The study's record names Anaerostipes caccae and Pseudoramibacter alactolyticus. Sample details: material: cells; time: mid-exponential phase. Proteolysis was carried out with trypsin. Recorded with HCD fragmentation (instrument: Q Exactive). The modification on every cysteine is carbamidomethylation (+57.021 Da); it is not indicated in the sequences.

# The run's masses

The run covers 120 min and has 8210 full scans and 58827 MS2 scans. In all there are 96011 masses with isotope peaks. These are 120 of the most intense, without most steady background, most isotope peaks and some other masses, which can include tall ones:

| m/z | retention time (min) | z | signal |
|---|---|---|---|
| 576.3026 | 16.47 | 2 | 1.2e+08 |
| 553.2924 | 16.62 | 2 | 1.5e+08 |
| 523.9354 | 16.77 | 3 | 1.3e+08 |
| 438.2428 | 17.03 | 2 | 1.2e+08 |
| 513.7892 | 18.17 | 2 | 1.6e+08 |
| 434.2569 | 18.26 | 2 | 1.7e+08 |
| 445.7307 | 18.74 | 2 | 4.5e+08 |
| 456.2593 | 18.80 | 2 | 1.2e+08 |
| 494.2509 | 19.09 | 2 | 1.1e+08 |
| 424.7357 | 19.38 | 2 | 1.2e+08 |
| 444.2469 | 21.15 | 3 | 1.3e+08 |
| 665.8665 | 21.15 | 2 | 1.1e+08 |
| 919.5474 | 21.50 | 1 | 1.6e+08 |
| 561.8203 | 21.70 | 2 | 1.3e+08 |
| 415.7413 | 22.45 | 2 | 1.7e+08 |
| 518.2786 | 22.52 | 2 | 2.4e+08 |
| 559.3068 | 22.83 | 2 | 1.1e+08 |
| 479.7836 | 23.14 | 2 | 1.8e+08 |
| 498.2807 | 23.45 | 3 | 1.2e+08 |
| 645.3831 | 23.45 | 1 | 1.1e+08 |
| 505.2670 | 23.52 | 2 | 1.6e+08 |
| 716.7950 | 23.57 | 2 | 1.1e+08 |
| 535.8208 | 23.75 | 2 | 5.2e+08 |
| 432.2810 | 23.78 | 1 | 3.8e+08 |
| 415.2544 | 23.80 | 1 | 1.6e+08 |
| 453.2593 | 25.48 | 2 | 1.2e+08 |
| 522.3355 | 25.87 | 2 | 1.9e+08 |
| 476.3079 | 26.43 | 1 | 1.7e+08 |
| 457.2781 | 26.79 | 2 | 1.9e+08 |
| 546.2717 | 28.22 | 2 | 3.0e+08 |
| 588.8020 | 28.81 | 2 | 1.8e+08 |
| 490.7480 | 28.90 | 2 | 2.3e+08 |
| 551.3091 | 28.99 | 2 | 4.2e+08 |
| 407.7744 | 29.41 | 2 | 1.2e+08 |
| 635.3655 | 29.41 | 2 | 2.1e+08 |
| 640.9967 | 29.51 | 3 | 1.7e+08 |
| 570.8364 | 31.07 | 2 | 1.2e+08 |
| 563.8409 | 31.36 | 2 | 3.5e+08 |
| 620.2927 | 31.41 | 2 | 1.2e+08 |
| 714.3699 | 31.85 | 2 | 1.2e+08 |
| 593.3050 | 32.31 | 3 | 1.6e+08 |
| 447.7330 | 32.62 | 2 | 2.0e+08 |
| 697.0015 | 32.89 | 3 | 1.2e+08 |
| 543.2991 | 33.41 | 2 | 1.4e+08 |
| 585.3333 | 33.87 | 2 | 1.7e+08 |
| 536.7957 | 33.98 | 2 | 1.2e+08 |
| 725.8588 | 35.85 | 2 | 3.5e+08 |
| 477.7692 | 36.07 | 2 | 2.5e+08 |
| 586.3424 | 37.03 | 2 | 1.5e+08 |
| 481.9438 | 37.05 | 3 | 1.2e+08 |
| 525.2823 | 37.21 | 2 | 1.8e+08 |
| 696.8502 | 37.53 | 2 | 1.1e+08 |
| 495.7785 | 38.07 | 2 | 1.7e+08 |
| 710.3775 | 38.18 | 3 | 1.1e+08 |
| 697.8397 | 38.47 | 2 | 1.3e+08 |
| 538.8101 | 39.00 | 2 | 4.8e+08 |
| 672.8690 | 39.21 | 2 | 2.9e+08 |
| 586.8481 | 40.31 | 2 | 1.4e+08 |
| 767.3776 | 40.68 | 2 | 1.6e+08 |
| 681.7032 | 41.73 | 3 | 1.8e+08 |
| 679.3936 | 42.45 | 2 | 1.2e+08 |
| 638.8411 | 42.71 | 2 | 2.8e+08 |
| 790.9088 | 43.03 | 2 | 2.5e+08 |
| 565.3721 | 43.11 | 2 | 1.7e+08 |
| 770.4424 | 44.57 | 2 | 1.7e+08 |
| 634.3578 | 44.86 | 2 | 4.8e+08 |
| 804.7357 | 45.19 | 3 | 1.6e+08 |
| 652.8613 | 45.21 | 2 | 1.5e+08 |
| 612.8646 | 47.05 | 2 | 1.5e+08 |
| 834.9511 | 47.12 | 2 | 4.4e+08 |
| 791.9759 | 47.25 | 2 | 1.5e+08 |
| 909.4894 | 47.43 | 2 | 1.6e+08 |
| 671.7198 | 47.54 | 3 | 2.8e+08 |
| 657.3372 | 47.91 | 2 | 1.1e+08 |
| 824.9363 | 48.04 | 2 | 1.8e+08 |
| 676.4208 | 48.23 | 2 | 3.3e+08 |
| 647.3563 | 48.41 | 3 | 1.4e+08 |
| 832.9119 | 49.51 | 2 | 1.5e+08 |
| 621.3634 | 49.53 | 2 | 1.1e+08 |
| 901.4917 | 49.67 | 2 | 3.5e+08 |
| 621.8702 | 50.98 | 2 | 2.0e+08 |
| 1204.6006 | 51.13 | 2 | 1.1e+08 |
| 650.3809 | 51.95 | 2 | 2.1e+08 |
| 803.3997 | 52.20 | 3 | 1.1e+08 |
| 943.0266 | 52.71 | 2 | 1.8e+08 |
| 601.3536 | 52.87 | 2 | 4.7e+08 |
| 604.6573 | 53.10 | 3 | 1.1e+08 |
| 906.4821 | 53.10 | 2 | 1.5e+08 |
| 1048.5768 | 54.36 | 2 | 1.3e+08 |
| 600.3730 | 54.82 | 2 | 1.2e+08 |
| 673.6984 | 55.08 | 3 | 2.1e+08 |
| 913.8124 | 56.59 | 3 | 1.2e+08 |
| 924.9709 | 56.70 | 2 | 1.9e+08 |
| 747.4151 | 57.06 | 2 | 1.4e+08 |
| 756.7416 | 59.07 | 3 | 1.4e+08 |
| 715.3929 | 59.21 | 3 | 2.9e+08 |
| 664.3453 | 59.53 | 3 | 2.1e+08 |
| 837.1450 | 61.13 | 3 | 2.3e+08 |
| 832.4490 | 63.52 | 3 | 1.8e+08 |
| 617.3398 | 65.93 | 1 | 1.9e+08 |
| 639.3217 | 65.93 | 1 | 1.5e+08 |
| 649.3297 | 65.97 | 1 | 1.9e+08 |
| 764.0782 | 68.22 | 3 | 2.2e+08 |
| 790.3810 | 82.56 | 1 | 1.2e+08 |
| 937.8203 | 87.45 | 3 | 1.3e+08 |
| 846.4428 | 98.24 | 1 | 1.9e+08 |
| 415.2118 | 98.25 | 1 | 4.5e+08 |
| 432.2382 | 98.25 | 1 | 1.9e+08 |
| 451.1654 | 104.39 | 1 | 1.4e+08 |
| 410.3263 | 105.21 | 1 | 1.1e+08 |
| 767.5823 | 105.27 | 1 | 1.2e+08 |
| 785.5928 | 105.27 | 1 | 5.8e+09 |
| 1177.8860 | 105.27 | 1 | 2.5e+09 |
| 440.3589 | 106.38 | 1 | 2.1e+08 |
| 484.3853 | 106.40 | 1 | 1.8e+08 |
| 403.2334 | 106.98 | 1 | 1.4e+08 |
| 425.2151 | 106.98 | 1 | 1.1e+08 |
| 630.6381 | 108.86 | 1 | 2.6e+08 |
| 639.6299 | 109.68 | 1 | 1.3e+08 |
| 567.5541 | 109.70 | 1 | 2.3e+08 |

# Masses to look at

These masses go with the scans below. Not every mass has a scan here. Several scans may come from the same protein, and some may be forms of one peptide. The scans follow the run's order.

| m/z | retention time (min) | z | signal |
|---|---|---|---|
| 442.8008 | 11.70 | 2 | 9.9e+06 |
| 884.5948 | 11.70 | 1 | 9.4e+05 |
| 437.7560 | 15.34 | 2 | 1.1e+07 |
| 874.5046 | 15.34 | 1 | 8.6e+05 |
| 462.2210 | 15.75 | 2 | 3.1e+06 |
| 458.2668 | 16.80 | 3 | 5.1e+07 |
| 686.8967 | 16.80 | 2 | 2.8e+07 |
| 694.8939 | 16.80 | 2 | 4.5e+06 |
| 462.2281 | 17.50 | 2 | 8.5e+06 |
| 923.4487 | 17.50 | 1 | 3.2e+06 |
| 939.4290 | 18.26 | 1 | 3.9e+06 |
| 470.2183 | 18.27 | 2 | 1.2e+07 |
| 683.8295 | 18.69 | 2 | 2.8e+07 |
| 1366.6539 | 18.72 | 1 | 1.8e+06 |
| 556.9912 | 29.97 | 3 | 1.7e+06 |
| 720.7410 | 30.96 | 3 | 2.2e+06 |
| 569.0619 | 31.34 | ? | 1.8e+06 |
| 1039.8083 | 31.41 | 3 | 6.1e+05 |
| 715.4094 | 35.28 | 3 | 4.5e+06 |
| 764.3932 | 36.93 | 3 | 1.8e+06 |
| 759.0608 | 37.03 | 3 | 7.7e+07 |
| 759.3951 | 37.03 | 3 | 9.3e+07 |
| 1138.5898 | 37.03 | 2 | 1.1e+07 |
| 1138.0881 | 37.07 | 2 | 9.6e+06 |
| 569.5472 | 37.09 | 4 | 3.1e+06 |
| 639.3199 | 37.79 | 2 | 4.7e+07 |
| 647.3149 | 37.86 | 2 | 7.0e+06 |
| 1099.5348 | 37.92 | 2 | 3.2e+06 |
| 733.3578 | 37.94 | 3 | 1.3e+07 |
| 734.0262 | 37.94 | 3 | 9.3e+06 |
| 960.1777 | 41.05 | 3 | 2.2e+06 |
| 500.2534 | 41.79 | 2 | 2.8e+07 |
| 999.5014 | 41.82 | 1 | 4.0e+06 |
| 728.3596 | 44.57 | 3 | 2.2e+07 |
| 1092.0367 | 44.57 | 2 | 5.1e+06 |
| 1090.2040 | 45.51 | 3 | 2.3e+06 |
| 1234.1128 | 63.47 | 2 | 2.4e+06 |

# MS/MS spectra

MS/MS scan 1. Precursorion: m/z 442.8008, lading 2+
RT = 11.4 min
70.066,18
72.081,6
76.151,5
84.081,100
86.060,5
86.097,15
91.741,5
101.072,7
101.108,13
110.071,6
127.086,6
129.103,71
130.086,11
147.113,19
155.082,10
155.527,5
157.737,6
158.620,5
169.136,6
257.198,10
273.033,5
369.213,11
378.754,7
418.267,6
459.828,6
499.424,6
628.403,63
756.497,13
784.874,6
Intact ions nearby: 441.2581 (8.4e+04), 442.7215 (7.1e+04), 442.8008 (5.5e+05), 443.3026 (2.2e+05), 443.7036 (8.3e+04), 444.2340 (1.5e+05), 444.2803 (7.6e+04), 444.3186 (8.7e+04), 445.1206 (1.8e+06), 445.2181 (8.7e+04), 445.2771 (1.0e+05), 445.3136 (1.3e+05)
Interpreted peaks:
mz,ion
147.113,y1
418.267,y4
628.403,y6
756.497,y7
378.754,y7²⁺
257.198,b2
129.103,y1-H2O
130.086,y1-NH3
101.108,a1
369.213,int. PIGT
70.066,imm(P)
84.081,imm(K-NH3)
86.097,imm(L/I)
Plausible peptides:
- KKPIGTIK (prob. 99%)

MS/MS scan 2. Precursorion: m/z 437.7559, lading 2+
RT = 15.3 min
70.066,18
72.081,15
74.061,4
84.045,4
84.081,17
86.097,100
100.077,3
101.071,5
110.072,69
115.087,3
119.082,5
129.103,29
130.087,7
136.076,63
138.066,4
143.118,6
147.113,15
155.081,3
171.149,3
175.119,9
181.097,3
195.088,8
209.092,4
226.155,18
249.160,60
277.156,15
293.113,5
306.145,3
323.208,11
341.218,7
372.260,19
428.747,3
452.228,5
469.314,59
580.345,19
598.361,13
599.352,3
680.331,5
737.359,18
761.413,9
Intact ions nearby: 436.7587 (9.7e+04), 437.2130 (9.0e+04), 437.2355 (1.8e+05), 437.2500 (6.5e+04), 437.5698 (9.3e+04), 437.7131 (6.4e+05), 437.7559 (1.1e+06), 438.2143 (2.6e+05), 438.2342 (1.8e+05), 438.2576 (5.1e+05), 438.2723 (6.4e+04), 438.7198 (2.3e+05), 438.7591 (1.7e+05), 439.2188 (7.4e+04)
Interpreted peaks:
mz,ion
147.113,y1
372.260,y3
469.314,y4
598.361,y5
761.413,y6
277.156,b2
129.103,y1-H2O
130.087,y1-NH3
580.345,y5-H2O
249.160,a2
428.747,precursor-H2O²⁺
226.155,int. PK
293.113,int. YE
323.208,int. PPK
70.066,imm(P)
84.045,imm(E-H2O)
84.081,imm(K-NH3)
86.097,imm(L/I)
136.076,imm(Y)
Plausible peptides:
- LYEPPKK (prob. 98%)

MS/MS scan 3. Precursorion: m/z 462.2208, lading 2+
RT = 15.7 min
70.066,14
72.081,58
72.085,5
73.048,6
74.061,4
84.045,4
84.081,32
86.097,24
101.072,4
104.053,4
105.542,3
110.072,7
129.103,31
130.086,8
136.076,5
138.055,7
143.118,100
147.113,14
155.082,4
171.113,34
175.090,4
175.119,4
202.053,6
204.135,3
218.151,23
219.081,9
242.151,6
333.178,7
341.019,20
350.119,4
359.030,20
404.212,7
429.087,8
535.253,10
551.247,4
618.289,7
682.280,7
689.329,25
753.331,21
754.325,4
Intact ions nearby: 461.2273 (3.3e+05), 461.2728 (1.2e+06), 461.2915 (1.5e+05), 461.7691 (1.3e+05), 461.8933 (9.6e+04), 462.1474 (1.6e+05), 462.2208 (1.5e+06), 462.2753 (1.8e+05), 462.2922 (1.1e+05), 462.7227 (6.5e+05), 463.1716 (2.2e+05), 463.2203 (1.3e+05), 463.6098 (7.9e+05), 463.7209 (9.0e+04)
Interpreted peaks:
mz,ion
147.113,y1
218.151,y2
333.178,y3
404.212,y4
535.253,y5
753.331,y7
171.113,b2
242.151,b3
129.103,y1-H2O
130.086,y1-NH3
618.289,y6-CH4SO
689.329,y7-CH4SO
143.118,a2
219.081,int. AM[Oxidation]
350.119,int. AM[Oxidation]M
72.081,imm(V)
84.081,imm(K-NH3)
104.053,imm(M)
Plausible peptides:
- AVAM[Oxidation]MADAK (prob. 50%)
- AVAMM[Oxidation]ADAK (prob. 45%)

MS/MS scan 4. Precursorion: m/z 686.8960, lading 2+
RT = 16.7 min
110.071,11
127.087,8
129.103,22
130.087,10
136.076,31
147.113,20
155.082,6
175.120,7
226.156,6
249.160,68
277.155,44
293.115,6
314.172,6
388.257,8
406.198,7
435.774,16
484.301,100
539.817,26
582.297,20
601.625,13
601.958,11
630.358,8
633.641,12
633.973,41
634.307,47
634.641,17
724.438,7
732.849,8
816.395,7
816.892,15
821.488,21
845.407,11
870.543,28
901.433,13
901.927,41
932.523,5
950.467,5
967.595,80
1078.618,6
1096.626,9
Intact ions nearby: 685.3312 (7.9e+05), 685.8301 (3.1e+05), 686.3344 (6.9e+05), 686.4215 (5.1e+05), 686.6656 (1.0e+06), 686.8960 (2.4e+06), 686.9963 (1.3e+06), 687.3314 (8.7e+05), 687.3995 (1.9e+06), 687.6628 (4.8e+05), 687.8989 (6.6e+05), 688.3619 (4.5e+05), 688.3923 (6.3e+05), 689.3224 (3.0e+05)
Compared with scan 2, the neutral mass is about 498.28 Da heavier. Recurring here: scan 2's b2 and y1. Shifted by that mass: scan 2's y3 to 870.543 (y8 here), y4 to 967.595 (y9 here).
Interpreted peaks:
mz,ion
147.113,y1
388.257,y4
870.543,y8
435.774,y8²⁺
967.595,y9
484.301,y9²⁺
630.358,y11²⁺
277.155,b2
406.198,b3
129.103,y1-H2O
130.087,y1-NH3
1078.618,y10-H2O
539.817,y10-H2O²⁺
582.297,b5-H2O
249.160,a2
226.156,int. PK
293.115,int. YE
136.076,imm(Y)
Plausible peptides:
- LYEPPKKEAGIK (prob. 99%)

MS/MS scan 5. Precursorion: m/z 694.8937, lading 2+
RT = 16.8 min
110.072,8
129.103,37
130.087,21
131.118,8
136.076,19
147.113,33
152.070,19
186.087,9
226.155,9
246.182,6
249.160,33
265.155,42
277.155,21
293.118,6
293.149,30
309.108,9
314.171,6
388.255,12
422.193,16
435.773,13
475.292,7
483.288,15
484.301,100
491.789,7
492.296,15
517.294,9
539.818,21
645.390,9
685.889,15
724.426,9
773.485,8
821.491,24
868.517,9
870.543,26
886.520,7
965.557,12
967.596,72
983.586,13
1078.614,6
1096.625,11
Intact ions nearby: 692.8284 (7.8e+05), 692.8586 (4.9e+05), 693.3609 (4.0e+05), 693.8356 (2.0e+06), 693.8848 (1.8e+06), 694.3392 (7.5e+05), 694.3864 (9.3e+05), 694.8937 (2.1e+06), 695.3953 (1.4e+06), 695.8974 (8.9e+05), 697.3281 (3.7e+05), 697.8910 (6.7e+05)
Interpreted peaks: nothing assigned
Plausible peptides: unknown

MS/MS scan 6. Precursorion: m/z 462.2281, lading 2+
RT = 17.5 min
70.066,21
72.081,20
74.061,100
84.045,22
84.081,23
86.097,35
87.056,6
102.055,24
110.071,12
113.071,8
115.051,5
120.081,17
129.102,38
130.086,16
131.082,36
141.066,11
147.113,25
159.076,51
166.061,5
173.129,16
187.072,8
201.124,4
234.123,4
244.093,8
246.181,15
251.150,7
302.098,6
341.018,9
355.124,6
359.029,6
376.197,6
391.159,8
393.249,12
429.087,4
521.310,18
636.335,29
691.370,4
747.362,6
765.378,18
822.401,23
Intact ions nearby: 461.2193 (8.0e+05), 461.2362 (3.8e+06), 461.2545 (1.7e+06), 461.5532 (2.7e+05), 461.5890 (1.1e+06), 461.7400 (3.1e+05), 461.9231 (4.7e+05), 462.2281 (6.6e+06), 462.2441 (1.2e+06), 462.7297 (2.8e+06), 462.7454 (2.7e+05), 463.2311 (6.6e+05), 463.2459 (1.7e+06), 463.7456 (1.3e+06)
Interpreted peaks:
mz,ion
147.113,y1
246.181,y2
393.249,y3
521.310,y5
636.335,y6
765.378,y7
822.401,y8
159.076,b2
129.102,y1-H2O
130.086,y1-NH3
747.362,y7-H2O
141.066,b2-H2O
74.061,a1
131.082,a2
187.072,int. GE
244.093,int. DGA
302.098,int. GED
391.159,int. DGAF
72.081,imm(V)
84.045,imm(E-H2O)
84.081,imm(K-NH3)
102.055,imm(E)
120.081,imm(F)
Plausible peptides:
- TGEDGAFVK (prob. 99%)

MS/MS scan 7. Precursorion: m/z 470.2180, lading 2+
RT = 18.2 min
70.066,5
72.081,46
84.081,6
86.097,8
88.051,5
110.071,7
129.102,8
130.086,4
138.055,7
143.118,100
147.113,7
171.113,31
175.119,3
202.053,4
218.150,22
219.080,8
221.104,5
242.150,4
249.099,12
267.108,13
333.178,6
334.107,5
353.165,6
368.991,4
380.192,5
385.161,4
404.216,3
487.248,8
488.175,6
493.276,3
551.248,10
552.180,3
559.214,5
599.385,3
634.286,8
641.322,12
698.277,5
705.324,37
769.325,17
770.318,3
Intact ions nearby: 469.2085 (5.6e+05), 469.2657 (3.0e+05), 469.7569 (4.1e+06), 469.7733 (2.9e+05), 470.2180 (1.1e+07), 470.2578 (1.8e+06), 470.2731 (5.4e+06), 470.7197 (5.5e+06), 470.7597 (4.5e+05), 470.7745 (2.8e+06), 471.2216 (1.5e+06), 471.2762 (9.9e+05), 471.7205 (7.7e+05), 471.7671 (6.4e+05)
Interpreted peaks:
mz,ion
147.113,y1
218.150,y2
333.178,y3
404.216,y4
551.248,y5
698.277,y6
769.325,y7
385.161,y7²⁺
171.113,b2
242.150,b3
129.102,y1-H2O
130.086,y1-NH3
487.248,y5-CH4SO
634.286,y6-CH4SO
705.324,y7-CH4SO
353.165,y7-CH4SO²⁺
143.118,a2
219.080,int. AM[Oxidation]
334.107,int. M[Oxidation]AD
72.081,imm(V)
84.081,imm(K-NH3)
Plausible peptides:
- AVAM[Oxidation]M[Oxidation]ADAK (prob. 99%)

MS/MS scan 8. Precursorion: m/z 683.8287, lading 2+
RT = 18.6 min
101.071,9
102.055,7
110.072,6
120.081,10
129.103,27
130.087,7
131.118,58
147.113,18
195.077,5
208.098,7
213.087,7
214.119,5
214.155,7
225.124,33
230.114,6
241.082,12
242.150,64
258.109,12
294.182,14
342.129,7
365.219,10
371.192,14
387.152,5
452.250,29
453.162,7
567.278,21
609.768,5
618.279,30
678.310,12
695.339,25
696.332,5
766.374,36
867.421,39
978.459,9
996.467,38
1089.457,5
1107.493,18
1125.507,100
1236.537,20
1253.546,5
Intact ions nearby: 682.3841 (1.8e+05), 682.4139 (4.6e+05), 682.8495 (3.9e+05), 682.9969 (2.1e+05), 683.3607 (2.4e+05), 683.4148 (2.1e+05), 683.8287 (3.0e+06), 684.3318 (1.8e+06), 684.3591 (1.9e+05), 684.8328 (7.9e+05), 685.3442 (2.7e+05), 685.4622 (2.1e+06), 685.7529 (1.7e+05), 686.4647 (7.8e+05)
Interpreted peaks:
mz,ion
147.113,y1
294.182,y2
365.219,y3
452.250,y4
567.278,y5
695.339,y6
766.374,y7
867.421,y8
996.467,y9
1125.507,y10
242.150,b2
371.192,b3
129.103,y1-H2O
130.087,y1-NH3
678.310,y6-NH3
978.459,y9-H2O
1107.493,y10-H2O
1236.537,y11-NH3
618.279,y11-H2O²⁺
225.124,b2-NH3
214.155,a2
230.114,int. QE-CO
258.109,int. QE
387.152,int. QEE
101.071,imm(Q)
102.055,imm(E)
120.081,imm(F)
Plausible peptides:
- IQEETAQDSAFK (prob. 99%)

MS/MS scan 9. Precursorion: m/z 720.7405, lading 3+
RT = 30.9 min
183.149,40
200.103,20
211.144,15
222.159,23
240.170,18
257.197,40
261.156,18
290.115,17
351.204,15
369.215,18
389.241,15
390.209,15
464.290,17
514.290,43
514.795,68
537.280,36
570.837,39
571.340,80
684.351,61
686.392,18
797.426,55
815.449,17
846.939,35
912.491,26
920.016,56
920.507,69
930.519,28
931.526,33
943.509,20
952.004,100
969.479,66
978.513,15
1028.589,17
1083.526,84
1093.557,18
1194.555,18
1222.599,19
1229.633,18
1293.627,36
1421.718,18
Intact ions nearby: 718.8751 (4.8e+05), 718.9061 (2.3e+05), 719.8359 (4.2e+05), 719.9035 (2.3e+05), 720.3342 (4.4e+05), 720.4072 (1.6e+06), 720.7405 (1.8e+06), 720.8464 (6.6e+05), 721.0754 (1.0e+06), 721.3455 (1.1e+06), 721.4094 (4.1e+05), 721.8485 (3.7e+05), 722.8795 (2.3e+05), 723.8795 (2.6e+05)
Interpreted peaks:
mz,ion
389.241,y3
978.513,y8
1093.557,y9
1222.599,y10
1293.627,y11
1421.718,y12
846.939,y15²⁺
952.004,y17²⁺
257.197,b2
1229.633,y11-CH4SO
943.509,y17-NH3²⁺
240.170,b2-NH3
369.215,int. PIGT
Plausible peptides:
- KKPIGTIKAEDLSM[Oxidation]LELEK via the M+1 peak (prob. 90%)

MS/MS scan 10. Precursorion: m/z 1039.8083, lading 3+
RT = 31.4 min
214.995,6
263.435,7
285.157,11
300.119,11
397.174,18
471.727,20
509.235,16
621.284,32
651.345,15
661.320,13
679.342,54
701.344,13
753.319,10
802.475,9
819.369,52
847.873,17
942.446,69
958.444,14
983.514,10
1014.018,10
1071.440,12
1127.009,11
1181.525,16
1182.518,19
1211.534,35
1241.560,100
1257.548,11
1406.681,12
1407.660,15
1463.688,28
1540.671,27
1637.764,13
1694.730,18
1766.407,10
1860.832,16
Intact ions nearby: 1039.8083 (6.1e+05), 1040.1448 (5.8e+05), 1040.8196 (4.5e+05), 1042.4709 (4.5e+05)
Interpreted peaks: nothing assigned
Plausible peptides: no peptide assigned

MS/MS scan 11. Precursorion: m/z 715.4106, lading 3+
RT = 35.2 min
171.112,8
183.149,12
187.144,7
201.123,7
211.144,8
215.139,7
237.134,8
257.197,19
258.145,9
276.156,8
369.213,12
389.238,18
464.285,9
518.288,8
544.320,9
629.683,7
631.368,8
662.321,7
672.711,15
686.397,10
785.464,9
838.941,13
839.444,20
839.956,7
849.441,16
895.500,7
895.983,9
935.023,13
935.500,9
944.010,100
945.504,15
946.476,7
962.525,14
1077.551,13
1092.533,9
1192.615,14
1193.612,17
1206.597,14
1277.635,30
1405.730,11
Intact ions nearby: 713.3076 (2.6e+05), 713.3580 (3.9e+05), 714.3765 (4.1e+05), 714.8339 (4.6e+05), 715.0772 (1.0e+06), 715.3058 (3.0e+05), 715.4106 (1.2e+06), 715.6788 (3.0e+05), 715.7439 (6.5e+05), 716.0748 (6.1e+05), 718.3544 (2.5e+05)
Interpreted peaks:
mz,ion
276.156,y2
389.238,y3
518.288,y4
631.368,y5
849.441,y7
962.525,y8
1077.551,y9
1206.597,y10
1277.635,y11
1405.730,y12
838.941,y15²⁺
944.010,y17²⁺
257.197,b2
258.145,y2-H2O
945.504,y8-NH3
935.500,y17-NH3²⁺
171.112,int. IG
183.149,int. PI-CO
187.144,int. TI-CO
201.123,int. LS
211.144,int. PI
215.139,int. TI
369.213,int. PIGT
839.444,y15²⁺+i
Plausible peptides:
- KKPIGTIKAEDLSMLELEK via the M+1 peak (prob. 99%)

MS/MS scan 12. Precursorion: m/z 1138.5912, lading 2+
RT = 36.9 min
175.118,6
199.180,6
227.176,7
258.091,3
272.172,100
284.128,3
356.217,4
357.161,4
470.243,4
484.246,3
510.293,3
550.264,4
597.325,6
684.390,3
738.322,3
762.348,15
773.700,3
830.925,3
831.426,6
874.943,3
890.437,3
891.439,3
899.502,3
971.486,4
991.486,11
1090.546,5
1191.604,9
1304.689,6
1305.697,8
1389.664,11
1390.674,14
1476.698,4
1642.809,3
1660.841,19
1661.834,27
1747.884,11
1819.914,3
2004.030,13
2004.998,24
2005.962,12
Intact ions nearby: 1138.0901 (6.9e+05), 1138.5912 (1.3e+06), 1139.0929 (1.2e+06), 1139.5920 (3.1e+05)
Interpreted peaks:
mz,ion
175.118,y1
272.172,y2
550.264,y4
762.348,y6
890.437,y7
991.486,y8
1090.546,y9
1191.604,y10
1304.689,y11
1660.841,y14
830.925,y14²⁺
1747.884,y15
227.176,b2
356.217,b3
971.486,b9
2004.030,b18
1642.809,y14-H2O
510.293,b5-H2O
597.325,b6-H2O
199.180,a2
258.091,int. PC
357.161,int. PCV
470.243,int. PCVL
831.426,y14²⁺+i
891.439,y7+i
1305.697,y11+i
1661.834,y14+i
Plausible peptides:
- LIETASPCVLTVTKPDYDPR via the M+1 peak (prob. 99%)

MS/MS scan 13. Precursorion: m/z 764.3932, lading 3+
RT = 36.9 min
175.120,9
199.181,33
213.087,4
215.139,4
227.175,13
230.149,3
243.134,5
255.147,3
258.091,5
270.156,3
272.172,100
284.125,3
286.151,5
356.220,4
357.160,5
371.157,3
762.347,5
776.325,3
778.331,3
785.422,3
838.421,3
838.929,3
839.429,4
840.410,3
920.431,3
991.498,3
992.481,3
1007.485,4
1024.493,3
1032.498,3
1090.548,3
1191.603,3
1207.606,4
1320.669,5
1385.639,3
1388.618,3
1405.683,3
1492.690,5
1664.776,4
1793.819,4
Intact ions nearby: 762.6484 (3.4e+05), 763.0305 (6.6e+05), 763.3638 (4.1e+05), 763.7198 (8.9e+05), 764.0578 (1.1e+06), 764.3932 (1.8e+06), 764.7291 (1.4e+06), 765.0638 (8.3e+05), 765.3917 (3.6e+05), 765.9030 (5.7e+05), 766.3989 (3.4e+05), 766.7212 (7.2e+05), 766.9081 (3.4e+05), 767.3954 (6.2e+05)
Interpreted peaks:
mz,ion
175.120,y1
272.172,y2
762.347,y6
991.498,y8
1090.548,y9
1191.603,y10
838.929,y14²⁺
227.175,b2
356.220,b3
255.147,y2-NH3
1024.493,y18-NH3²⁺
199.181,a2
213.087,int. PD
215.139,int. LT
230.149,int. TK
243.134,int. IE
839.429,y14²⁺+i
Plausible peptides:
- LIETASP[Oxidation]CVLTVTKPDYDPR (prob. 15%)
- LIETASPCVLTVTKP[Oxidation]DYDPR (prob. 15%)
- something unlisted (prob. 70%)

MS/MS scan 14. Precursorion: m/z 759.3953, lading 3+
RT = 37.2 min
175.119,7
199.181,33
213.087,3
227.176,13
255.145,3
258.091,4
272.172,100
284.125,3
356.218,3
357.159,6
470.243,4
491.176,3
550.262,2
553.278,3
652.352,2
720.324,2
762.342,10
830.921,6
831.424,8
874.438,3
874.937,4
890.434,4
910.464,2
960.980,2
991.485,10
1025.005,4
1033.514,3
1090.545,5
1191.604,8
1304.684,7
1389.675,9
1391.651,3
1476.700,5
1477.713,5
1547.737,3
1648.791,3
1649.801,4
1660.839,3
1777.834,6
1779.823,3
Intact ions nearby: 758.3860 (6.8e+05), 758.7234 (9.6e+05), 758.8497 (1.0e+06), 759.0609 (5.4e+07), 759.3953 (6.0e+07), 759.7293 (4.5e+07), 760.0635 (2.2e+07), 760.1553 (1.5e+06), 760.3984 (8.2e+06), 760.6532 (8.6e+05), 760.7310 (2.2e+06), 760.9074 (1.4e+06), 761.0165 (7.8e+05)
Interpreted peaks:
mz,ion
175.119,y1
272.172,y2
550.262,y4
762.342,y6
890.434,y7
991.485,y8
1090.545,y9
1191.604,y10
1304.684,y11
1660.839,y14
830.921,y14²⁺
874.438,y15²⁺
1025.005,y18²⁺
227.176,b2
356.218,b3
255.145,y2-NH3
199.181,a2
213.087,int. PD
258.091,int. PC
357.159,int. PCV
470.243,int. PCVL
491.176,int. PDYD
831.424,y14²⁺+i
874.937,y15²⁺+i
Plausible peptides:
- LIETASPCVLTVTKPDYDPR via the M+1 peak (prob. 99%)

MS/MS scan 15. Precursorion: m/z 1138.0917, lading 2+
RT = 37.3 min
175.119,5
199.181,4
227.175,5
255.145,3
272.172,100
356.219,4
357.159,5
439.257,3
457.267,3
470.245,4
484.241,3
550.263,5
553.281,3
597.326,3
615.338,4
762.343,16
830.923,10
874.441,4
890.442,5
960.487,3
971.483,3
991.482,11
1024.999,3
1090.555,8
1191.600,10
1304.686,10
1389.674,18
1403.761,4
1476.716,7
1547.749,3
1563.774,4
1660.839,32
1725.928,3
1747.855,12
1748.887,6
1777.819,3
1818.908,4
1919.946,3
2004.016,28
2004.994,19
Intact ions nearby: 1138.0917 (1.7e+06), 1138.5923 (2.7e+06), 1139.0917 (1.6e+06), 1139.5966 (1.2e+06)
Interpreted peaks:
mz,ion
175.119,y1
272.172,y2
550.263,y4
762.343,y6
890.442,y7
991.482,y8
1090.555,y9
1191.600,y10
1304.686,y11
1403.761,y12
1563.774,y13
1660.839,y14
830.923,y14²⁺
1747.855,y15
874.441,y15²⁺
1818.908,y16
1919.946,y17
960.487,y17²⁺
1024.999,y18²⁺
227.175,b2
356.219,b3
457.267,b4
615.338,b6
971.483,b9
1725.928,b16
2004.016,b18
255.145,y2-NH3
439.257,b4-H2O
597.326,b6-H2O
199.181,a2
357.159,int. PCV
470.245,int. PCVL
Plausible peptides:
- LIETASPCVLTVTKPDYDPR (prob. 99%)

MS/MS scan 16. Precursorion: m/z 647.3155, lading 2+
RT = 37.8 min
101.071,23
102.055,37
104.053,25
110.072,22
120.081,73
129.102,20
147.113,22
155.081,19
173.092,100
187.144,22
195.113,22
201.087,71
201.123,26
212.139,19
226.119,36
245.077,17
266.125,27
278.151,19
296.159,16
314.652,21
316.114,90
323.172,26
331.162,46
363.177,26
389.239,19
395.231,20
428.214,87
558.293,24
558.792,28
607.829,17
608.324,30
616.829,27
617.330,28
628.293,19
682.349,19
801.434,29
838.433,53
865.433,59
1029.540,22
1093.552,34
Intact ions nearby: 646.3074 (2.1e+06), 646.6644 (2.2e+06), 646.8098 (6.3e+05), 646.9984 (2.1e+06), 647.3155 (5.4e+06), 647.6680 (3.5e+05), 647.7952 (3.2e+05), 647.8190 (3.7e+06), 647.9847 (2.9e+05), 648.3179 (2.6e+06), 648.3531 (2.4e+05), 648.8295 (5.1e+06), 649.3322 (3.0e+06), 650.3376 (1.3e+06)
Interpreted peaks:
mz,ion
147.113,y1
389.239,y3
865.433,y7
1093.552,y9
201.087,b2
316.114,b3
129.102,y1-H2O
801.434,y7-CH4SO
1029.540,y9-CH4SO
173.092,a2
102.055,imm(E)
104.053,imm(M)
Plausible peptides:
- AEDLSM[Oxidation]LELEK (prob. 99%)

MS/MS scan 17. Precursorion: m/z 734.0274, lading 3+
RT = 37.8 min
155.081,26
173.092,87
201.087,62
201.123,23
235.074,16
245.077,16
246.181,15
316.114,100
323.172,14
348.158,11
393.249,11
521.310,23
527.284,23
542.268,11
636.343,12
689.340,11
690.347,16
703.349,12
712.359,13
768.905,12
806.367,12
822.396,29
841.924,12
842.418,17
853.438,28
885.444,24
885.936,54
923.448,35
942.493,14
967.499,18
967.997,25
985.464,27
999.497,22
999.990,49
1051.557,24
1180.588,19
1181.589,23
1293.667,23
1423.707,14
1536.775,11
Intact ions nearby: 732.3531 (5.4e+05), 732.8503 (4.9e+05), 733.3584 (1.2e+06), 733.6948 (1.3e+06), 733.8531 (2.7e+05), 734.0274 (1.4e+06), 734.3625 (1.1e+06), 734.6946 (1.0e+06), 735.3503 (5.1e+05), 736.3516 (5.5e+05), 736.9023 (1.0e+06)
Interpreted peaks:
mz,ion
246.181,y2
393.249,y3
521.310,y5
636.343,y6
822.396,y8
923.448,y9
1051.557,y10
1180.588,y11
1293.667,y12
841.924,y15²⁺
885.444,y16²⁺
999.497,y18²⁺
201.087,b2
316.114,b3
703.349,y13-NH3²⁺
853.438,y16-CH4SO²⁺
967.499,y18-CH4SO²⁺
173.092,a2
201.123,int. LS
235.074,int. SM[Oxidation]
245.077,int. ED
348.158,int. LSM[Oxidation]
967.997,y18-CH4SO²⁺+i
999.990,y18²⁺+i
1181.589,y11+i
Plausible peptides:
- AEDLSM[Oxidation]LELEKTGEDGAFVK via the M+2 peak (prob. 99%)

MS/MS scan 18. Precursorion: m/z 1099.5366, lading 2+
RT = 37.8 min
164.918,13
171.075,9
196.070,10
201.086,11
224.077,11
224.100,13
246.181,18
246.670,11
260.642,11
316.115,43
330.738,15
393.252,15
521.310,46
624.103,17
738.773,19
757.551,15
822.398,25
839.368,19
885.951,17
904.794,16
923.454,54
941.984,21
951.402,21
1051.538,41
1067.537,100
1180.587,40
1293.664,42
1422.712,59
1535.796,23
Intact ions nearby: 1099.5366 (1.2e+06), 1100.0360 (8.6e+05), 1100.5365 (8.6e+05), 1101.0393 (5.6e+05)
Against scan 16, the neutral mass is about 904.44 Da heavier. Shared peaks include that scan's b2 and b3. Moved by the same mass: scan 16's y1 to 1051.538 (y10 here), y3 to 1293.664 (y12 here).
Interpreted peaks:
mz,ion
246.181,y2
393.252,y3
521.310,y5
822.398,y8
923.454,y9
1051.538,y10
1180.587,y11
1293.664,y12
1422.712,y13
1535.796,y14
941.984,y17²⁺
201.086,b2
316.115,b3
839.368,b15²⁺
1067.537,precursor-CH4SO²⁺
Plausible peptides:
- AEDLSM[Oxidation]LELEKTGEDGAFVK (prob. 99%)

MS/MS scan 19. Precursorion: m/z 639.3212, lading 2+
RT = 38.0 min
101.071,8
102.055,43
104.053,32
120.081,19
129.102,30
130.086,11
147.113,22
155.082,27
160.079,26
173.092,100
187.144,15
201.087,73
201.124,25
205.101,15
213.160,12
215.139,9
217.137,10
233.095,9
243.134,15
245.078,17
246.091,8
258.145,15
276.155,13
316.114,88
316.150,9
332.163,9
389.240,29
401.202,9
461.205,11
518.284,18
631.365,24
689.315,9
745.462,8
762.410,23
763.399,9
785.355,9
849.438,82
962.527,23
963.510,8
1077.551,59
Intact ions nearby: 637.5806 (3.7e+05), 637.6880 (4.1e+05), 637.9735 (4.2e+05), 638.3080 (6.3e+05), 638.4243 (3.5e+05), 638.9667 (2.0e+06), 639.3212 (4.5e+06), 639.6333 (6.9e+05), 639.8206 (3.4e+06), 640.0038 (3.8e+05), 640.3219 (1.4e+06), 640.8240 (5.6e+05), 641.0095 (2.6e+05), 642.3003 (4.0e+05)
Relative to scan 16, the neutral mass is about 15.99 Da lighter. The peaks in common include that scan's b2, b3, y1 and y3. Shifted by that mass: scan 16's y7 to 849.438, y9 to 1077.551.
Interpreted peaks:
mz,ion
147.113,y1
276.155,y2
389.240,y3
518.284,y4
631.365,y5
762.410,y6
849.438,y7
962.527,y8
1077.551,y9
201.087,b2
316.114,b3
129.102,y1-H2O
130.086,y1-NH3
258.145,y2-H2O
173.092,a2
201.124,int. LS
215.139,int. LE-CO
243.134,int. LE
245.078,int. ED
316.150,int. DLS
332.163,int. LSM
461.205,int. SMLE
102.055,imm(E)
104.053,imm(M)
Plausible peptides:
- AEDLSMLELEK (prob. 99%)

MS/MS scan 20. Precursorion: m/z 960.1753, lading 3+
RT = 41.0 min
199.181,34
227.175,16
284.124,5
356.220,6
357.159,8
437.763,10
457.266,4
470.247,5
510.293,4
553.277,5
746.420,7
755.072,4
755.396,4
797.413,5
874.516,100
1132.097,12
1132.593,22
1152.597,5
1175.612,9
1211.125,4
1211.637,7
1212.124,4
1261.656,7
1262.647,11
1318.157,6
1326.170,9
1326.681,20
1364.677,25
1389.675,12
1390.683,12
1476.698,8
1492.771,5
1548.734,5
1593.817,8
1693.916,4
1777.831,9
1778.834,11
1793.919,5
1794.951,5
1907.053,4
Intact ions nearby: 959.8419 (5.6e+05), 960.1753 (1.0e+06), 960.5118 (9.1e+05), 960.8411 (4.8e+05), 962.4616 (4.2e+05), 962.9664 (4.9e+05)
Interpreted peaks:
mz,ion
874.516,y7
437.763,y7²⁺
1152.597,y9
1364.677,y11
1492.771,y12
1593.817,y13
797.413,y13²⁺
1793.919,y15
1907.053,y16
1132.097,y19²⁺
1175.612,y20²⁺
1211.125,y21²⁺
1261.656,y22²⁺
1326.170,y23²⁺
227.175,b2
356.220,b3
457.266,b4
510.293,b5-H2O
199.181,a2
357.159,int. PCV
1132.593,y19²⁺+i
1326.681,y23²⁺+i
Plausible peptides:
- LIETASPCVLTVTKPDYDPRYPTIK via the M+1 peak (prob. 99%)

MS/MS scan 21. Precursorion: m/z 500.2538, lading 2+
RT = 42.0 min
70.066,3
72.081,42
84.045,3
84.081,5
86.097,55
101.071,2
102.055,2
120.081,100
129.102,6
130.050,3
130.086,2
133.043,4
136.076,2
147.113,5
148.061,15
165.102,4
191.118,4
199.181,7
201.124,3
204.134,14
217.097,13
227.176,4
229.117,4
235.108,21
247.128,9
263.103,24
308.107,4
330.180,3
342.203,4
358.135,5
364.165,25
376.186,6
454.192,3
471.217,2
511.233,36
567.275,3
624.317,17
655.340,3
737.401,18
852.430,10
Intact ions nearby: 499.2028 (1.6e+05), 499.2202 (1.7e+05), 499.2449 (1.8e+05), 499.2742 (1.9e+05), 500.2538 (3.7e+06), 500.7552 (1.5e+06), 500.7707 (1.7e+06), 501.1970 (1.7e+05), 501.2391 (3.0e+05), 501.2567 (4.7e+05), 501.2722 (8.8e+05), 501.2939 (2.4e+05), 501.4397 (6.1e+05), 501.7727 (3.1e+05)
Interpreted peaks:
mz,ion
147.113,y1
204.134,y2
364.165,y3
511.233,y4
624.317,y5
737.401,y6
852.430,y7
263.103,b2
376.186,b3
129.102,y1-H2O
130.086,y1-NH3
235.108,a2
199.181,int. LI-CO
201.124,int. DL-CO
227.176,int. LI
229.117,int. DL
308.107,int. FC
342.203,int. DLI
84.081,imm(K-NH3)
86.097,imm(L/I)
120.081,imm(F)
133.043,imm(C(cam))
Plausible peptides:
- FDLIFCGK (prob. 99%)

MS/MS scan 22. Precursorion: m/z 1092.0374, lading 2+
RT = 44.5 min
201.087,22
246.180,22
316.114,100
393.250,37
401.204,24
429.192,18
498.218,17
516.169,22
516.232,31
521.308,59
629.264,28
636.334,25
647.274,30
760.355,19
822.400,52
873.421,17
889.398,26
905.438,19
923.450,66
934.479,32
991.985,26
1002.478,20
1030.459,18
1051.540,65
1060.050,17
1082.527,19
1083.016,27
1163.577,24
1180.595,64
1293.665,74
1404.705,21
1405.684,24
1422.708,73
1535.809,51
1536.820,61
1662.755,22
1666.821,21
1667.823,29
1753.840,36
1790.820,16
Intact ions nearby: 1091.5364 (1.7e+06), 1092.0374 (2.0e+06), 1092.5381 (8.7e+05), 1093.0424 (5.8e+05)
Interpreted peaks:
mz,ion
246.180,y2
393.250,y3
521.308,y5
636.334,y6
822.400,y8
923.450,y9
1051.540,y10
1180.595,y11
1293.665,y12
1422.708,y13
1535.809,y14
1666.821,y15
1753.840,y16
201.087,b2
316.114,b3
429.192,b4
516.232,b5
647.274,b6
760.355,b7
889.398,b8
1002.478,b9
905.438,y9-H2O
1163.577,y11-NH3
1404.705,y13-H2O
1405.684,y13-NH3
498.218,b5-H2O
629.264,b6-H2O
401.204,a4
1082.527,precursor-H2O²⁺
1083.016,precursor-NH3²⁺
1536.820,y14+i
1667.823,y15+i
Plausible peptides:
- AEDLSMLELEKTGEDGAFVK via the M+1 peak (prob. 99%)

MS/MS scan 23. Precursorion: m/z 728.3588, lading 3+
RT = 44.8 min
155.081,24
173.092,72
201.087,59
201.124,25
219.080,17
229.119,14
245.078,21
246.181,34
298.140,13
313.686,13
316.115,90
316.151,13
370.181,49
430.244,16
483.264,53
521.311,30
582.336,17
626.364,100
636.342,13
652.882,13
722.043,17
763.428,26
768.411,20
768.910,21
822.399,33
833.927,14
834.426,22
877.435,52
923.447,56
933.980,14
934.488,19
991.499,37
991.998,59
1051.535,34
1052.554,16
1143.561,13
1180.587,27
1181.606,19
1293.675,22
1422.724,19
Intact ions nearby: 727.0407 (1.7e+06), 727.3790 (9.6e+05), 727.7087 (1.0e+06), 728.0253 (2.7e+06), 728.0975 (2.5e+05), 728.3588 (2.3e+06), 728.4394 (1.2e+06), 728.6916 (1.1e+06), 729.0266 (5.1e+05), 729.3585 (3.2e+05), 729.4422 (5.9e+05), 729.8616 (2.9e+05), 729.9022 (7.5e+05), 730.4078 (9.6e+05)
Interpreted peaks:
mz,ion
246.181,y2
521.311,y5
636.342,y6
822.399,y8
923.447,y9
1051.535,y10
1180.587,y11
1293.675,y12
1422.724,y13
768.411,y14²⁺
833.927,y15²⁺
877.435,y16²⁺
933.980,y17²⁺
991.499,y18²⁺
201.087,b2
316.115,b3
173.092,a2
201.124,int. LS
219.080,int. SM
229.119,int. DL
245.078,int. ED
298.140,int. DLS-H2O
316.151,int. DLS
768.910,y14²⁺+i
834.426,y15²⁺+i
934.488,y17²⁺+i
991.998,y18²⁺+i
Plausible peptides:
- AEDLSMLELEKTGEDGAFVK via the M+1 peak (prob. 99%)

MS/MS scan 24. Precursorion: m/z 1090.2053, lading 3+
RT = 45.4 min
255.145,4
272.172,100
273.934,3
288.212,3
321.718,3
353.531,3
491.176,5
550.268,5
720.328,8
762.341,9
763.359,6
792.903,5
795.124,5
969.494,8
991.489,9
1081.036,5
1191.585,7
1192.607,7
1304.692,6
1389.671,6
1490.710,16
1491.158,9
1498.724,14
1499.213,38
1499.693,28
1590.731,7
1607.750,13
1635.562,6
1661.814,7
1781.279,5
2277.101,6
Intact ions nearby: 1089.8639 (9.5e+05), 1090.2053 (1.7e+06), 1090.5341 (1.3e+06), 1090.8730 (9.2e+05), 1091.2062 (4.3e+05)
Interpreted peaks:
mz,ion
272.172,y2
550.268,y4
762.341,y6
991.489,y8
1191.585,y10
1304.692,y11
1607.750,b14
2277.101,b20
1498.724,b26²⁺
255.145,y2-NH3
1590.731,b14-NH3
491.176,int. PDYD
1499.213,b26²⁺+i
Plausible peptides:
- QETEEGYRLIETASPCVLTVTKPDYDPR via the M+1 peak (prob. 90%)

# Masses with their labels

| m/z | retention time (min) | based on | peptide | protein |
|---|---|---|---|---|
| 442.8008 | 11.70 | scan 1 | KKPIGTIK | etfB |
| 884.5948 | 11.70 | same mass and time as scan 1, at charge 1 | KKPIGTIK | etfB |
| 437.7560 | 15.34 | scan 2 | LYEPPKK | etfB |
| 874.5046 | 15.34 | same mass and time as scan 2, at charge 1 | LYEPPKK | etfB |
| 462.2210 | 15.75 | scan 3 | AVAM[Oxidation]MADAK (site uncertain) | etfB |
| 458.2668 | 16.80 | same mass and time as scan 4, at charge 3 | LYEPPKKEAGIK | etfB |
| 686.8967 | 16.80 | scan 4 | LYEPPKKEAGIK | etfB |
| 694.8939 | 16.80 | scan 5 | unknown | - |
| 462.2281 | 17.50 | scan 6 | TGEDGAFVK | etfB |
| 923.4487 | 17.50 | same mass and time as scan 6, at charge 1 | TGEDGAFVK | etfB |
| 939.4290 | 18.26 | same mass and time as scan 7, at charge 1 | AVAM[Oxidation]M[Oxidation]ADAK | etfB |
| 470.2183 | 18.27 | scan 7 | AVAM[Oxidation]M[Oxidation]ADAK | etfB |
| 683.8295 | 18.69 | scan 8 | IQEETAQDSAFK | etfB |
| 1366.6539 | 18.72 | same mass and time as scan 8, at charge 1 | IQEETAQDSAFK | etfB |
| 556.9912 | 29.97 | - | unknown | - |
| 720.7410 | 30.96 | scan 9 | KKPIGTIKAEDLSM[Oxidation]LELEK via the M+1 peak | etfB |
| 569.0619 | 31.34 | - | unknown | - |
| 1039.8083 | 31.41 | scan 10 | unknown | - |
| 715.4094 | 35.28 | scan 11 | KKPIGTIKAEDLSMLELEK via the M+1 peak | etfB |
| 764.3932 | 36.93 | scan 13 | LIETASP[Oxidation]CVLTVTKPDYDPR (only a guess) | etfB, if the peptide is right |
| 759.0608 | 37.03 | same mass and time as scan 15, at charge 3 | LIETASPCVLTVTKPDYDPR | etfB |
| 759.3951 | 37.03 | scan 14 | LIETASPCVLTVTKPDYDPR via the M+1 peak | etfB |
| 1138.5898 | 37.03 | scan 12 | LIETASPCVLTVTKPDYDPR via the M+1 peak | etfB |
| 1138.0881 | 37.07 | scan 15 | LIETASPCVLTVTKPDYDPR | etfB |
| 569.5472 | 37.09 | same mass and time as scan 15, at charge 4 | LIETASPCVLTVTKPDYDPR | etfB |
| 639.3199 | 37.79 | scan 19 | AEDLSMLELEK | etfB |
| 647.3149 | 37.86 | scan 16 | AEDLSM[Oxidation]LELEK | etfB |
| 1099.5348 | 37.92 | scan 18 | AEDLSM[Oxidation]LELEKTGEDGAFVK | etfB |
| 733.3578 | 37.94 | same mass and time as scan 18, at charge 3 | AEDLSM[Oxidation]LELEKTGEDGAFVK | etfB |
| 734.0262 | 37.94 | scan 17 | AEDLSM[Oxidation]LELEKTGEDGAFVK via the M+2 peak | etfB |
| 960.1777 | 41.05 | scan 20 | LIETASPCVLTVTKPDYDPRYPTIK via the M+1 peak | etfB |
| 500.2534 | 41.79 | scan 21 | FDLIFCGK | etfB |
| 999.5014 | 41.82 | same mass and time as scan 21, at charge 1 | FDLIFCGK | etfB |
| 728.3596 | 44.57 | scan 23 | AEDLSMLELEKTGEDGAFVK via the M+1 peak | etfB |
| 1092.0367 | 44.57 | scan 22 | AEDLSMLELEKTGEDGAFVK via the M+1 peak | etfB |
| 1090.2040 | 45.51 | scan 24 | QETEEGYRLIETASPCVLTVTKPDYDPR via the M+1 peak | etfB |
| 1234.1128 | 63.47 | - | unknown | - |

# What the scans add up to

- Scans 1, 2, 3, 4, 6, 7, 8, 9, 11, 12, 14, 15, 16, 17, 18, 19, 20, 21, 22, 23 and 24: 13 peptides of Electron transfer flavoprotein small subunit (etfB, B0MCQ5, Anaerostipes caccae). These scans cover residues 116-123, 163-195, 202-229 and 233-265 of its 267 residues. Scan 13 may belong here too.